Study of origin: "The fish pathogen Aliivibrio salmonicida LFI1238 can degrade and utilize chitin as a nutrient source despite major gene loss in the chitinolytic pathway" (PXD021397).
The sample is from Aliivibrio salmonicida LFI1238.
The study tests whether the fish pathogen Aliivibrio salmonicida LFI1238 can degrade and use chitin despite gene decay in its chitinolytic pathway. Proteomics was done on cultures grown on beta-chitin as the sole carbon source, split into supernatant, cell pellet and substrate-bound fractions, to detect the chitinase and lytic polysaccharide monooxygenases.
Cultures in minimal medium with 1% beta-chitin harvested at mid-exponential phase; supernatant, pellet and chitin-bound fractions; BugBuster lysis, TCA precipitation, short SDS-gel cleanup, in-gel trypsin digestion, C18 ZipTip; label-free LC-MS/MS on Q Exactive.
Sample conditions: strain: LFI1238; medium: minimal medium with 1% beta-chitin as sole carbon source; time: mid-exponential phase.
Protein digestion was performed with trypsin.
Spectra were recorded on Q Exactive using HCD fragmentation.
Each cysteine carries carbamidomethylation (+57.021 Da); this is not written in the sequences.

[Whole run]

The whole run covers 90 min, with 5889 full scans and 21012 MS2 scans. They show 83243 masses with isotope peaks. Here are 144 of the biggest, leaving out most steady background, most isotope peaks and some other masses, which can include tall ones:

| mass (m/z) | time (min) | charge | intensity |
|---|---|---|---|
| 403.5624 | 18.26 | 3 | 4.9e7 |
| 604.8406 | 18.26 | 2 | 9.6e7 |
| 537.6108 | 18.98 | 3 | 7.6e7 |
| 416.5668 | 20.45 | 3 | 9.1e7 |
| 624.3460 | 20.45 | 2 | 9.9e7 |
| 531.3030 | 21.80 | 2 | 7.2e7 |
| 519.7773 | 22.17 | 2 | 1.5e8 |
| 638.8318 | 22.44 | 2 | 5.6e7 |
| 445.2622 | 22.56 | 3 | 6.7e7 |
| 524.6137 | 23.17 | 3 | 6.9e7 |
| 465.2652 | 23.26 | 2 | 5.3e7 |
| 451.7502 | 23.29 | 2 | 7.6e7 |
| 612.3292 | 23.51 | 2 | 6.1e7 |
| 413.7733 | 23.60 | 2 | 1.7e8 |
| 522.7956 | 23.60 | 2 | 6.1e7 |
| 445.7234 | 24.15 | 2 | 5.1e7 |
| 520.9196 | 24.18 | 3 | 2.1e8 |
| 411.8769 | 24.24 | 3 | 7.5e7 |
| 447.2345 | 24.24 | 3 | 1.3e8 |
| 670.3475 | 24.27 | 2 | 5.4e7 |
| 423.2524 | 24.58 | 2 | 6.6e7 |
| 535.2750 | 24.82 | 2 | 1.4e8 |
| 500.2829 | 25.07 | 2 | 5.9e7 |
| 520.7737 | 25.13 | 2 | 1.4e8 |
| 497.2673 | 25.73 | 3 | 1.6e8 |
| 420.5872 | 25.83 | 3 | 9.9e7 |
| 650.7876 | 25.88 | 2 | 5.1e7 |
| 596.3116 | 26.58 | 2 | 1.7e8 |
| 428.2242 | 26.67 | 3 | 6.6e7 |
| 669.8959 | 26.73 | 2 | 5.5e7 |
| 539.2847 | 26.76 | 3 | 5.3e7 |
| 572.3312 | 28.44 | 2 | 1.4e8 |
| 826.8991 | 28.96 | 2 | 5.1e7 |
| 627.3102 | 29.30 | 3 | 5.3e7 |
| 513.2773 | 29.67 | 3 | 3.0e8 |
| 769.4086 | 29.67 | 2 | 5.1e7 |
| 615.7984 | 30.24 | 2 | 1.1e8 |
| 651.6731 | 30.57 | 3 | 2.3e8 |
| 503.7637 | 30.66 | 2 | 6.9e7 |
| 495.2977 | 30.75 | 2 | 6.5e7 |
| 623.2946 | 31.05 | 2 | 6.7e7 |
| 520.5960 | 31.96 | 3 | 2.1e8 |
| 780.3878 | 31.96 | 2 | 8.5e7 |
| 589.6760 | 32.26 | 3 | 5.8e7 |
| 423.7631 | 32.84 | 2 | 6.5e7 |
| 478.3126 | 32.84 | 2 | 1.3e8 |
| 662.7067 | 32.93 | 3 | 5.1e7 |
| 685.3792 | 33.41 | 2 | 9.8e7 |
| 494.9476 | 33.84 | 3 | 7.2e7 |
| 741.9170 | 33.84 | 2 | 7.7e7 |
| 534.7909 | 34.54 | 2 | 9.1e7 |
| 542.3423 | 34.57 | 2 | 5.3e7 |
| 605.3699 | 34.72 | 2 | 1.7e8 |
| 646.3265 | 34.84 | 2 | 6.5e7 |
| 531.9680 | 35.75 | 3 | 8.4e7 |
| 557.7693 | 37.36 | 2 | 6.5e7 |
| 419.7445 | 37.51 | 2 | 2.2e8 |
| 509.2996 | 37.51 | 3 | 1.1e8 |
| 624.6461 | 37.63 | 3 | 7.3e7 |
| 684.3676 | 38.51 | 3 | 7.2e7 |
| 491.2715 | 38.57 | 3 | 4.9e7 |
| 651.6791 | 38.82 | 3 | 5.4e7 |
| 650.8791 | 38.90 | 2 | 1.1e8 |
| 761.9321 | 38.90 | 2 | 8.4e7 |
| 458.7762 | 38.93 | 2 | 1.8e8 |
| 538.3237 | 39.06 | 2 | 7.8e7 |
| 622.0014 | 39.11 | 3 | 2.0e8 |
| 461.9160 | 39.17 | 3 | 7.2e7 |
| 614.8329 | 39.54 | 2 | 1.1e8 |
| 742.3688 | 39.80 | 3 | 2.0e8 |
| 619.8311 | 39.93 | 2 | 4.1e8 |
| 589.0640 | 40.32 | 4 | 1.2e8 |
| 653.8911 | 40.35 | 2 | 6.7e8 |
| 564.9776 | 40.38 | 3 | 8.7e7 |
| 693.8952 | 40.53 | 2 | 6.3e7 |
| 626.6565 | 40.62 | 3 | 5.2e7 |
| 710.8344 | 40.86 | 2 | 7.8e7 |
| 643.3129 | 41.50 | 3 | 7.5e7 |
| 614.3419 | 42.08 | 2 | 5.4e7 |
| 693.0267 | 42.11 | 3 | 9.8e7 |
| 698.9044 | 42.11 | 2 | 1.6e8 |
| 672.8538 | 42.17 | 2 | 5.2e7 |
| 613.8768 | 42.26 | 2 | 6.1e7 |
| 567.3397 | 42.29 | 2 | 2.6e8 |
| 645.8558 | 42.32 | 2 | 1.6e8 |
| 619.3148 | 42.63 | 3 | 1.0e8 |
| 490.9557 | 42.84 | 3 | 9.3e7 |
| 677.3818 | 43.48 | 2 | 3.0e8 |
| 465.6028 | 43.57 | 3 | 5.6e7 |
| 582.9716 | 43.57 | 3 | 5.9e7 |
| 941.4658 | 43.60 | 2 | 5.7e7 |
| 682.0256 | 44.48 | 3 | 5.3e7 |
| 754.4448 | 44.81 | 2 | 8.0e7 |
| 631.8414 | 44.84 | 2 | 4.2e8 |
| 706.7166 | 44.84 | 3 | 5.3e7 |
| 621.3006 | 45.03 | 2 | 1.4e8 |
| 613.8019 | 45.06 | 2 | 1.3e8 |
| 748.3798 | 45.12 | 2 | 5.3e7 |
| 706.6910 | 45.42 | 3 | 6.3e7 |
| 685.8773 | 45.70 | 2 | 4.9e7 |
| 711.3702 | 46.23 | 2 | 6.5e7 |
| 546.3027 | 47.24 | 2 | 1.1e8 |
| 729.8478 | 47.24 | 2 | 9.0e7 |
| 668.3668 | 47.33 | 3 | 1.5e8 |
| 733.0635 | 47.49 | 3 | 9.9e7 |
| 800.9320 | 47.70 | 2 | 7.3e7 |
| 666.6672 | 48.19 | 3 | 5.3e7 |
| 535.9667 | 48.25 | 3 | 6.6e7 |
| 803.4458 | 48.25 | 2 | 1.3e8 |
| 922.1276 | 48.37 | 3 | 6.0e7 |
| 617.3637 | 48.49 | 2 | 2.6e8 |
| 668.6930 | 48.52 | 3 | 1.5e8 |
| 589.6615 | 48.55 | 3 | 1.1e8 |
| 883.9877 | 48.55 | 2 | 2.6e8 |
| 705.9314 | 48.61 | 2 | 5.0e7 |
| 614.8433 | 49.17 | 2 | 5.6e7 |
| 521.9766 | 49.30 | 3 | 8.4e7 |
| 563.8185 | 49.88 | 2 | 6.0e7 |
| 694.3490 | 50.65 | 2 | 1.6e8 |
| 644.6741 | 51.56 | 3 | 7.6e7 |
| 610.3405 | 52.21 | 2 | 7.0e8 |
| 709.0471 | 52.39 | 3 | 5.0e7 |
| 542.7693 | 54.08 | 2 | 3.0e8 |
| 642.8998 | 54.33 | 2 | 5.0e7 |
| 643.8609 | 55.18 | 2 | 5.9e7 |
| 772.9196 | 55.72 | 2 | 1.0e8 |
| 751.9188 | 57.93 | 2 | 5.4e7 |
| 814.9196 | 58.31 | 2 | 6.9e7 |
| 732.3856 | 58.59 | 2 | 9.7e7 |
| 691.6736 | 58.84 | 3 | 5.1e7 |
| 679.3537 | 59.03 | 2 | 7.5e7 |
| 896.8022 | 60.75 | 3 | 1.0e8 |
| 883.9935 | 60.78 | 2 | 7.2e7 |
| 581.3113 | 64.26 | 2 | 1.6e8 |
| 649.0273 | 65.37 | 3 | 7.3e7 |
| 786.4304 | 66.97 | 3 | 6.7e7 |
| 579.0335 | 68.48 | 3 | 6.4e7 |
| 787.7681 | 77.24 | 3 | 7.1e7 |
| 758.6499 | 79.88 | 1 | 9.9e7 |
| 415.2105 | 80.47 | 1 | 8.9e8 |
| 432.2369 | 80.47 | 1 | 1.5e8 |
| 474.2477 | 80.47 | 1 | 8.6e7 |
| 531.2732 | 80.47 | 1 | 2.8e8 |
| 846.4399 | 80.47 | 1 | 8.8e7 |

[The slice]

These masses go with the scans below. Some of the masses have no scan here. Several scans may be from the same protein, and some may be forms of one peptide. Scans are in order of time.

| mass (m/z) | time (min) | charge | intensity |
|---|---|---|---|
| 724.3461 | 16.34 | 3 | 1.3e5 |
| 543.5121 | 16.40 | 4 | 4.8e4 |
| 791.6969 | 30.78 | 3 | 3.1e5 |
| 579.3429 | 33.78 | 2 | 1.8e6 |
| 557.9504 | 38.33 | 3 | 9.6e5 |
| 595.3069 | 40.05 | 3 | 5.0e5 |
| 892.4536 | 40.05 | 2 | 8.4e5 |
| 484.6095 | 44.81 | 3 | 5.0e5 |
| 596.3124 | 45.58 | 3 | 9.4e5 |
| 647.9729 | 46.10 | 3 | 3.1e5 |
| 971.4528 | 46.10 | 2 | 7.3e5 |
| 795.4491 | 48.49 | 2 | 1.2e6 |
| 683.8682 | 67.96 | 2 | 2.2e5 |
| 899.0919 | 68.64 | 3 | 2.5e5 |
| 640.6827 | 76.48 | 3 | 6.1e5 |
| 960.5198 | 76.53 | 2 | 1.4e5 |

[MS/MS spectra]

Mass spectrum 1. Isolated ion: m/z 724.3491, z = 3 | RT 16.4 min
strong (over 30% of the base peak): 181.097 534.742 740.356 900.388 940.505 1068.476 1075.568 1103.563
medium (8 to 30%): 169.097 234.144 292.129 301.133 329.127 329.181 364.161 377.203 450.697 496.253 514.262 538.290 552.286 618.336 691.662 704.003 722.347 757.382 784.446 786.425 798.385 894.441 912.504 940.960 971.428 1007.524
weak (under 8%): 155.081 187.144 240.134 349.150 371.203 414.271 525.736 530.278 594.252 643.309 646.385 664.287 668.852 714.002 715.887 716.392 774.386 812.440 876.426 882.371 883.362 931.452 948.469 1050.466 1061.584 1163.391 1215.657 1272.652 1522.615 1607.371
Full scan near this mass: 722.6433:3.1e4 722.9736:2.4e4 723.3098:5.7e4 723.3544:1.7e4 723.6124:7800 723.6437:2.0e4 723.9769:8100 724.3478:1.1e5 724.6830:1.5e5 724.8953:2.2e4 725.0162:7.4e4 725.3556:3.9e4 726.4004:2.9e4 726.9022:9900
Possible sequences:
1) YQGIRPAPGYPACPEHTEK (99%)
Protein: Methionine synthase (metH, B6ELR4)
Fragment annotation: {"int PG": 155.081, "int PA": 169.097, "b2": 292.129, "int PAC": 329.127, "b3": 349.150, "int PEH": 364.161, "y3": 377.203, "y7^2+": 450.697, "y4-18": 496.253, "y4": 514.262, "y9-18^2+": 525.736, "y9^2+": 534.742, "b10^2+": 552.286, "int PEHTE": 594.252, "b5": 618.336, "y5": 643.309, "y6-18": 722.347, "y6": 740.356, "b7": 786.425, "y7-18": 882.371, "y7-17": 883.362, "y7": 900.388, "a9": 912.504, "y17-18^2+": 931.452, "b9": 940.505, "y8": 971.428, "y9-18": 1050.466, "y9": 1068.476, "a10": 1075.568, "b10": 1103.563}

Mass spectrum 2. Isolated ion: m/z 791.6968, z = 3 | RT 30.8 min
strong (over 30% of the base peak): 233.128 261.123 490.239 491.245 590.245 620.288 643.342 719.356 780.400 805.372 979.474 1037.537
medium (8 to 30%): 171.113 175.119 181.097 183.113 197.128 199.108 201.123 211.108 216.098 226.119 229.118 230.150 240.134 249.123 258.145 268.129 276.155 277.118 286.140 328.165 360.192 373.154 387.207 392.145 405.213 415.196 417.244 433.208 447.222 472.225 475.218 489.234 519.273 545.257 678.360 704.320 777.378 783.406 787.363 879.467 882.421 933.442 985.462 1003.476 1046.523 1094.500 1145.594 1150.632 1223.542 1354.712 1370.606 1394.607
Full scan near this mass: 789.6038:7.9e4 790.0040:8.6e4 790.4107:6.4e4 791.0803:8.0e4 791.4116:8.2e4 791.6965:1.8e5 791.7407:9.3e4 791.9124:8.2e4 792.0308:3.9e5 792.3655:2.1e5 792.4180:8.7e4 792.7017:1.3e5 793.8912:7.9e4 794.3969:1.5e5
Possible sequences:
1) TKEDAPYPTFEDPYVESQEK (99%)
Protein: Outer membrane protein, OmpA family (VSAL_II0587, B6ERK8)
Fragment annotation: {"b2": 230.150, "y2-18": 258.145, "y2": 276.155, "int PYV": 360.192, "int FED": 392.145, "int PTFE": 475.218, "int PYVE": 489.234, "y8^2+": 490.239, "y4": 491.245, "b5": 545.257, "int PTFED": 590.245, "y5": 620.288, "int PYVESQ": 704.320, "y6": 719.356, "a7": 777.378, "b7-18": 787.363, "b7": 805.372, "y7": 882.421, "y8": 979.474, "b9-18": 985.462, "b9": 1003.476, "y9": 1094.500, "y10": 1223.542, "y11": 1370.606, "b12": 1394.607}

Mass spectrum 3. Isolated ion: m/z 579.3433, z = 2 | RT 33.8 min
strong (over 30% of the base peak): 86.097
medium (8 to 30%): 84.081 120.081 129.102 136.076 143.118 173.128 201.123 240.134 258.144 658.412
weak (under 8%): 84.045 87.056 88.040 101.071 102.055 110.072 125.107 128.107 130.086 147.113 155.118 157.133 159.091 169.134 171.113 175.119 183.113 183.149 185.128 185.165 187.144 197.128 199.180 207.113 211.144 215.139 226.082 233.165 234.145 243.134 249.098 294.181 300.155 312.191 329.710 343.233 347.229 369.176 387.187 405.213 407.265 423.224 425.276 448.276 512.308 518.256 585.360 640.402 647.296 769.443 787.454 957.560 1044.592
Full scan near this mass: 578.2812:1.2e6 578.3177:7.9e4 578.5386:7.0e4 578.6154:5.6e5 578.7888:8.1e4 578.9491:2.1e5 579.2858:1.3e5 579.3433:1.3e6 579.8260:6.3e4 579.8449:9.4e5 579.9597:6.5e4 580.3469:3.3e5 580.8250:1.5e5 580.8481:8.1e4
Possible sequences:
1) LSGLEPLTISK (99%)
Protein: Methionine synthase (metH, B6ELR4)
Fragment annotation: {"E-18 immonium": 84.045, "K-17 immonium": 84.081, "L/I immonium": 86.097, "E immonium": 102.055, "y1-18": 129.102, "y1-17": 130.086, "int GL-28": 143.118, "y1": 147.113, "int GL": 171.113, "a2": 173.128, "b2-18": 183.113, "int PL-28": 183.149, "int LT-28": 187.144, "int LT-18": 197.128, "b2": 201.123, "int PL": 211.144, "int LT": 215.139, "y2": 234.145, "b3-18": 240.134, "int LE": 243.134, "b3": 258.144, "int PLT-18": 294.181, "int GLE": 300.155, "int PLT": 312.191, "y6^2+": 329.710, "y3": 347.229, "int SGLE": 387.187, "int PLTI": 425.276, "y4": 448.276, "int PLTIS": 512.308, "y6-18": 640.402, "y6": 658.412, "y7-18": 769.443, "y7": 787.454, "y9": 957.560, "y10": 1044.592}

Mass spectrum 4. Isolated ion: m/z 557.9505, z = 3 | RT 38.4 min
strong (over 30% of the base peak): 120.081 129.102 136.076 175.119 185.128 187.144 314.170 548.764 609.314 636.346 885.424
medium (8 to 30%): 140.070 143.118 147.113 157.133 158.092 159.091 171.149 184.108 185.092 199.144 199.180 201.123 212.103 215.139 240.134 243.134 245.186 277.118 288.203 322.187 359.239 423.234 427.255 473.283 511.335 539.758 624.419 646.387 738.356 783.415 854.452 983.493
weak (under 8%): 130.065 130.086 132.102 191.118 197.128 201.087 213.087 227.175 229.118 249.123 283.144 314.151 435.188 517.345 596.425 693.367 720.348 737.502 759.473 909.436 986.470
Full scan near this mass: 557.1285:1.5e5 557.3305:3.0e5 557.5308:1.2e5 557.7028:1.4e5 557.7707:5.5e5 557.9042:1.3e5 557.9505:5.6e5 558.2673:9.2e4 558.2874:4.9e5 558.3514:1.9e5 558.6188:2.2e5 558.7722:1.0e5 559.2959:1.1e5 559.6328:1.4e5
Possible sequences:
1) TLSGQTTEAFYNALR (99%)
Protein: Methionine synthase (metH, B6ELR4)
Fragment annotation: {"F immonium": 120.081, "Y immonium": 136.076, "y1-17": 158.092, "y1": 175.119, "a2": 187.144, "b2-18": 197.128, "b2": 215.139, "y2": 288.203, "y3": 359.239, "y4": 473.283, "y5": 636.346, "y13-18^2+": 720.348, "y6": 783.415, "y7": 854.452, "y8": 983.493}

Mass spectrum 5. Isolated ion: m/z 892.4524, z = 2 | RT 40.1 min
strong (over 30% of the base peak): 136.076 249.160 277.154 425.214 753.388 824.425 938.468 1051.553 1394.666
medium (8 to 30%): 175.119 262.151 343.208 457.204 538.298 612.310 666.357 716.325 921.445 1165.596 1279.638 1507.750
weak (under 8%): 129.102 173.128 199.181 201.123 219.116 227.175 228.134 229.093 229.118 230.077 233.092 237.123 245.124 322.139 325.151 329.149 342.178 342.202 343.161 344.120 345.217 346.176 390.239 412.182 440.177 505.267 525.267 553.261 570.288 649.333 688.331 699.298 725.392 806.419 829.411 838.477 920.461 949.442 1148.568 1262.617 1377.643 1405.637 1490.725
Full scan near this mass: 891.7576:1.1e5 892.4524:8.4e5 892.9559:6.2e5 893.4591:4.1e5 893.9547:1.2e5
Possible sequences:
1) YLLDNNLNASQLYSR (99%)
Protein: Outer membrane protein, OmpA family (VSAL_II0587, B6ERK8)
Fragment annotation: {"Y immonium": 136.076, "y1": 175.119, "int LL-28": 199.181, "int LD-28": 201.123, "int LL": 227.175, "int NL": 228.134, "int NN": 229.093, "int LD": 229.118, "int DN": 230.077, "y2-17": 245.124, "a2": 249.160, "y2": 262.151, "b2": 277.154, "int NNL": 342.178, "int LLD": 342.202, "int LDN": 343.161, "int DNN": 344.120, "b3": 390.239, "y3": 425.214, "int LDNN": 457.204, "b4": 505.267, "y4": 538.298, "y5-17": 649.333, "y5": 666.357, "b6-17": 716.325, "y6": 753.388, "y7-18": 806.419, "y7": 824.425, "b7-17": 829.411, "y8-18": 920.461, "y8-17": 921.445, "y8": 938.468, "y9": 1051.553, "y10-17": 1148.568, "y10": 1165.596, "y11-17": 1262.617, "y11": 1279.638, "y12-17": 1377.643, "y12": 1394.666, "y13-17": 1490.725, "y13": 1507.750}

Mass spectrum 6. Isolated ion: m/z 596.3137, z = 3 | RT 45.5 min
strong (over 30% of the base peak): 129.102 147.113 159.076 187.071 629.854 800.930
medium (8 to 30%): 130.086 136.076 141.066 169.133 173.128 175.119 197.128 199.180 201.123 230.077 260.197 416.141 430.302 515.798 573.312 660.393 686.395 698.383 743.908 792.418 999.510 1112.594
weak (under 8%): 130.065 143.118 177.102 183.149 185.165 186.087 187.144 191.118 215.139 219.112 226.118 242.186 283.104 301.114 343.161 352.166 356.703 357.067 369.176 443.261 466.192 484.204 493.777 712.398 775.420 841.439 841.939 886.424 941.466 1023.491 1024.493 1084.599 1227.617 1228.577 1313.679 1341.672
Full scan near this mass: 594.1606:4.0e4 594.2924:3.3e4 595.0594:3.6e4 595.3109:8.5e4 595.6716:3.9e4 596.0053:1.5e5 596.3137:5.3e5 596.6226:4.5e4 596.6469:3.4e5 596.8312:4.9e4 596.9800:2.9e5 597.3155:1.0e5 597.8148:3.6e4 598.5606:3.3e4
Possible sequences:
1) DANDLLDRVDTEGLLK (99%)
Protein: Methionine synthase (metH, B6ELR4)
Fragment annotation: {"y1-18": 129.102, "y1-17": 130.086, "y1": 147.113, "a2": 159.076, "int AN": 186.087, "b2": 187.071, "y3^2+": 187.144, "int ND": 230.077, "y2-18": 242.186, "y2": 260.197, "b3-18": 283.104, "b3": 301.114, "int NDL": 343.161, "b4": 416.141, "y4": 430.302, "y9^2+": 515.798, "y10^2+": 573.312, "y11^2+": 629.854, "y6": 660.393, "y12^2+": 686.395, "y13^2+": 743.908, "y7": 775.420, "y14-17^2+": 792.418, "y14^2+": 800.930, "b11": 1228.577}

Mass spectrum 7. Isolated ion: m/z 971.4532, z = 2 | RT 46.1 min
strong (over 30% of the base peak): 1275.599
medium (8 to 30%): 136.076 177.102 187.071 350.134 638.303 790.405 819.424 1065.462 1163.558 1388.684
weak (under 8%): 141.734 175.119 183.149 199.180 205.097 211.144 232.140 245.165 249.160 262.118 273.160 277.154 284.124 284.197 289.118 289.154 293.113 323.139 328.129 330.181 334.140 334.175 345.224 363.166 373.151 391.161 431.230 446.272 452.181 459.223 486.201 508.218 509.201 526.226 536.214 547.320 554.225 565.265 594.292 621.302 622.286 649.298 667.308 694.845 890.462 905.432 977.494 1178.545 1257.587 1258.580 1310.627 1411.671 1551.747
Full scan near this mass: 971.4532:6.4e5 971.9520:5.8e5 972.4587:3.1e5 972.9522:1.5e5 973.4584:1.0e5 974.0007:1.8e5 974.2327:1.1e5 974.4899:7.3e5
Possible sequences:
1) GFGEYLPLCDNETTLGR (99%)
Protein: Outer membrane protein, OmpA family (VSAL_II0587, B6ERK8)
Fragment annotation: {"Y immonium": 136.076, "y1": 175.119, "a2": 177.102, "int LP-28": 183.149, "int GE": 187.071, "b2": 205.097, "int LP": 211.144, "y2": 232.140, "int YL-28": 249.160, "b3": 262.118, "int YL": 277.154, "int EY": 293.113, "int FGE": 334.140, "y3": 345.224, "int GEY": 350.134, "a4": 363.166, "b4-18": 373.151, "b4": 391.161, "y4": 446.272, "int PLCD": 486.201, "a5": 526.226, "b5-18": 536.214, "y5": 547.320, "b5": 554.225, "y11^2+": 638.303, "b6-18": 649.298, "b6": 667.308, "y12^2+": 694.845, "y7": 790.405, "y8": 905.432, "y9": 1065.462, "y10": 1178.545, "y11-18": 1257.587, "y11-17": 1258.580, "y11": 1275.599, "y12": 1388.684, "y13": 1551.747}
Likely co-fragmented peptide: IIGM[Oxidation]TTFGESAPADELFK (2+), giving b3 284.197, b4 431.230, y7 819.424, y8 890.462, y9 977.494, y11 1163.558, y12 1310.627, y13 1411.671

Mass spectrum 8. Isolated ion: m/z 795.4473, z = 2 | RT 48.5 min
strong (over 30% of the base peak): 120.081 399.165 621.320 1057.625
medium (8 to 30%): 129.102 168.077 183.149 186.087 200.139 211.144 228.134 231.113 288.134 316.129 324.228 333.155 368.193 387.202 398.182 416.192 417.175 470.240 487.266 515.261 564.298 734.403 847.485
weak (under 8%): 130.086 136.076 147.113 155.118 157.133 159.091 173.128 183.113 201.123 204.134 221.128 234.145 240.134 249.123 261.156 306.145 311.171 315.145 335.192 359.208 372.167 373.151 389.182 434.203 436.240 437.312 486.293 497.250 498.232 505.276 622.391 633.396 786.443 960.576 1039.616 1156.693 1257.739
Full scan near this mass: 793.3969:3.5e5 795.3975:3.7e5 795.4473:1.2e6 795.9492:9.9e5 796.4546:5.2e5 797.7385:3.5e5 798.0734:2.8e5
Possible sequences:
1) QGFTVPLLIGGATTSK (99%)
Protein: Methionine synthase (metH, B6ELR4)
Fragment annotation: {"F immonium": 120.081, "y1-18": 129.102, "y1-17": 130.086, "y1": 147.113, "b2-18": 168.077, "int TV-28": 173.128, "int TV-18": 183.113, "int PL-28": 183.149, "b2": 186.087, "int TV": 201.123, "int PL": 211.144, "int FT-28": 221.128, "int IGG": 228.134, "int FT-18": 231.113, "y2": 234.145, "int FT": 249.123, "int GFT-18": 288.134, "int GFT": 306.145, "b3-18": 315.145, "b3-17": 316.129, "int PLL": 324.228, "b3": 333.155, "y3": 335.192, "b4-18": 416.192, "b4-17": 417.175, "b4": 434.203, "y4": 436.240, "int PLLI": 437.312, "b5-18": 515.261, "y6": 564.298, "y7": 621.320, "y8": 734.403, "precursor-18^2+": 786.443, "y9": 847.485, "y10": 960.576, "y11-18": 1039.616, "y11": 1057.625, "y12": 1156.693, "y13": 1257.739}

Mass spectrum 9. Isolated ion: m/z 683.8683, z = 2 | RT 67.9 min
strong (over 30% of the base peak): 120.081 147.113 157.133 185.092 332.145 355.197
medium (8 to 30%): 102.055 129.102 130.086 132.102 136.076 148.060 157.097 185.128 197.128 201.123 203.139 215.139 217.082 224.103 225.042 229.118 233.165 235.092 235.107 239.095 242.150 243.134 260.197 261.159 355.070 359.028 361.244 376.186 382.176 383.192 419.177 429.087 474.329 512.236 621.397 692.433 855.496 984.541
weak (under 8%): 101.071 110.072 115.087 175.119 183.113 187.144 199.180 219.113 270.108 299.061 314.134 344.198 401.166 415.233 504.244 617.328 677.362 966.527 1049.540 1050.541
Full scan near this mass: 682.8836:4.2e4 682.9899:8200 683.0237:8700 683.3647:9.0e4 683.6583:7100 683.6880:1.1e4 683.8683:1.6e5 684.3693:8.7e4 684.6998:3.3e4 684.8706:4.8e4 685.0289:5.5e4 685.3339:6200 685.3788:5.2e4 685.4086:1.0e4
Possible sequences:
1) [Gln->pyro-Glu]-QSAIEYAFLTLK (99%)
Protein: Competence-damaged protein (VSAL_I0633, B6ENH7)
Fragment annotation: {"Q immonium": 101.071, "E immonium": 102.055, "F immonium": 120.081, "y1-18": 129.102, "y1-17": 130.086, "Y immonium": 136.076, "y1": 147.113, "y2": 260.197, "b3": 270.108, "a4": 355.197, "y3": 361.244, "int YAF": 382.176, "b4": 383.192, "y4": 474.329, "b5": 512.236, "y5": 621.397, "y6": 692.433, "y7": 855.496, "y8-18": 966.527, "y8": 984.541}

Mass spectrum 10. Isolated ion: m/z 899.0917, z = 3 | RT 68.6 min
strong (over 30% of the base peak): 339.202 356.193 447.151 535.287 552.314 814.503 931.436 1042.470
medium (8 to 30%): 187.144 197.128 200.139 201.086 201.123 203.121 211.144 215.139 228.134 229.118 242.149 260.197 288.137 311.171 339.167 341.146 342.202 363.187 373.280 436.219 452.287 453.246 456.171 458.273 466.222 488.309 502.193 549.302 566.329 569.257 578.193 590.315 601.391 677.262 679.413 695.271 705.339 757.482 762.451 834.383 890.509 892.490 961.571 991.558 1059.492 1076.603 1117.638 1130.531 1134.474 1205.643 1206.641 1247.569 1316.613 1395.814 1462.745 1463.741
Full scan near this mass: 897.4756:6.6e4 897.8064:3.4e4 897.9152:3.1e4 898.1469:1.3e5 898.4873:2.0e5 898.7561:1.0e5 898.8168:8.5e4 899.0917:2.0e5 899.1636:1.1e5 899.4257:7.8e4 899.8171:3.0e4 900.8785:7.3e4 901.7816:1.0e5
Possible sequences: not identified

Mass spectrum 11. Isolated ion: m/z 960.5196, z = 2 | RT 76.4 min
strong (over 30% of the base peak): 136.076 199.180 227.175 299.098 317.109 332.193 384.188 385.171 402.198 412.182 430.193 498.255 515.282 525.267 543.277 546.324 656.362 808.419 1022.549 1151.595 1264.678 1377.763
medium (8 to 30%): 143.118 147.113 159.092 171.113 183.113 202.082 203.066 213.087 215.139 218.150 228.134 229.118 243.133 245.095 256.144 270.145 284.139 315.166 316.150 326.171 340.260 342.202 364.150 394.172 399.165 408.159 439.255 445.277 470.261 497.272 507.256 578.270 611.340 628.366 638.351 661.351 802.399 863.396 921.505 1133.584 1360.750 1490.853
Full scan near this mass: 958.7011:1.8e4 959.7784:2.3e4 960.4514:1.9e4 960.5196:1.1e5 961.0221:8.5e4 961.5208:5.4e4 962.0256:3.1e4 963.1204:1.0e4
Possible sequences:
1) GGSDLILIETIFDTLNAK (99%)
Protein: Methionine synthase (metH, B6ELR4)
Fragment annotation: {"y1": 147.113, "int LI-28": 199.180, "b3": 202.082, "int SD": 203.066, "int TI": 215.139, "y2": 218.150, "int LI": 227.175, "int LN": 228.134, "int DL": 229.118, "int IE": 243.133, "b4-18": 299.098, "y3-17": 315.166, "int SDL": 316.150, "b4": 317.109, "y3": 332.193, "int LIL": 340.260, "int DLI": 342.202, "int FDT": 364.150, "a5": 402.198, "b5-18": 412.182, "b5": 430.193, "y4": 445.277, "a6": 515.282, "b6-18": 525.267, "b6": 543.277, "y5": 546.324, "a7": 628.366, "b7-18": 638.351, "b7": 656.362, "y6": 661.351, "y7": 808.419, "y8": 921.505, "y9": 1022.549, "y10-18": 1133.584, "y10": 1151.595, "y11": 1264.678, "y12": 1377.763, "y13": 1490.853}

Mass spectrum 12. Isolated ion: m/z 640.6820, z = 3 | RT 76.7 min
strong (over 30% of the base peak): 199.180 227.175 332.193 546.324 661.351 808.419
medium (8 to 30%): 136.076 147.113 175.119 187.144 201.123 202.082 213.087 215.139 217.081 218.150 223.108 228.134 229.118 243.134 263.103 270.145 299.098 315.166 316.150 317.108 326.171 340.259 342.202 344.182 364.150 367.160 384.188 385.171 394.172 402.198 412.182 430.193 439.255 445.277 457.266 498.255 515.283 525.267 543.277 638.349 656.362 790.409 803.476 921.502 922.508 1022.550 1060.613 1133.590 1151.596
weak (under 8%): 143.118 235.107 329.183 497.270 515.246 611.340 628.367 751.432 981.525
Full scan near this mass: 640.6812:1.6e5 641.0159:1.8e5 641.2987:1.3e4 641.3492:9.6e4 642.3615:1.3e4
The same neutral mass as scan 11, in a different charge state and at about the same time. Shared peaks include that scan's y3, y4, y5, y6, y7, y8, y9 and y10.
Possible sequences:
1) GGSDLILIETIFDTLNAK (99%)
Protein: Methionine synthase (metH, B6ELR4)
Fragment annotation: {"y1": 147.113, "int TI-28": 187.144, "int LI-28": 199.180, "y2-17": 201.123, "b3": 202.082, "int TI": 215.139, "int DT": 217.081, "y2": 218.150, "int LI": 227.175, "int LN": 228.134, "int DL": 229.118, "int FD-28": 235.107, "int IE": 243.134, "int FD": 263.103, "b4-18": 299.098, "y3-17": 315.166, "int SDL": 316.150, "b4": 317.108, "int IET-18": 326.171, "int TLN": 329.183, "y3": 332.193, "int LIL": 340.259, "int DLI": 342.202, "int IET": 344.182, "int FDT": 364.150, "a5": 402.198, "b5-18": 412.182, "b5": 430.193, "y4": 445.277, "int LIET": 457.266, "a6": 515.283, "b6-18": 525.267, "b6": 543.277, "y5": 546.324, "a7": 628.367, "b7-18": 638.349, "b7": 656.362, "y6": 661.351, "b8-18": 751.432, "y7-18": 790.409, "y7": 808.419, "y8": 921.502, "y8 isotope": 922.508, "b10-18": 981.525, "y9": 1022.550, "y10-18": 1133.590, "y10": 1151.596}

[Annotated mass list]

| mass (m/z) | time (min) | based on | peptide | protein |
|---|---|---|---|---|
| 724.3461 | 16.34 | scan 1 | YQGIRPAPGYPACPEHTEK | metH |
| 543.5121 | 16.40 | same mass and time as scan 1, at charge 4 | YQGIRPAPGYPACPEHTEK | metH |
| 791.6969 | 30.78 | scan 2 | TKEDAPYPTFEDPYVESQEK | Outer membrane protein, OmpA family (B6ERK8) |
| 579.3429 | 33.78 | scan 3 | LSGLEPLTISK | metH |
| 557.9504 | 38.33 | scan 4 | TLSGQTTEAFYNALR | metH |
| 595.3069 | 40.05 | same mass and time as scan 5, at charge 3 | YLLDNNLNASQLYSR | Outer membrane protein, OmpA family (B6ERK8) |
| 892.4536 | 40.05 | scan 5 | YLLDNNLNASQLYSR | Outer membrane protein, OmpA family (B6ERK8) |
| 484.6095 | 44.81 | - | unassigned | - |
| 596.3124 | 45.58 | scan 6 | DANDLLDRVDTEGLLK | metH |
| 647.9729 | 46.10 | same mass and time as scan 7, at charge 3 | GFGEYLPLCDNETTLGR | Outer membrane protein, OmpA family (B6ERK8) |
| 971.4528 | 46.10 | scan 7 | GFGEYLPLCDNETTLGR | Outer membrane protein, OmpA family (B6ERK8) |
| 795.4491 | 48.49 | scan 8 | QGFTVPLLIGGATTSK | metH |
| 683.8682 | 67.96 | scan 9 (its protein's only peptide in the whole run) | [Gln->pyro-Glu]-QSAIEYAFLTLK | Competence-damaged protein (B6ENH7) (rests on one peptide) |
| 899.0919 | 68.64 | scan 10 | unassigned | - |
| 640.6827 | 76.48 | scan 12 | GGSDLILIETIFDTLNAK | metH |
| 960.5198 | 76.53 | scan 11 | GGSDLILIETIFDTLNAK | metH |

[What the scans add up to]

- Scans 1, 3, 4, 6, 8, 11 and 12: 6 peptides of Methionine synthase (metH, B6ELR4). These scans cover residues 175-192, 224-238, 344-354, 826-841, 982-997 and 1133-1151 of its 1226 residues.
- Scans 2, 5 and 7: 3 peptides of Outer membrane protein, OmpA family (VSAL_II0587, B6ERK8). These scans cover residues 30-49 and 166-197 of its 212 residues.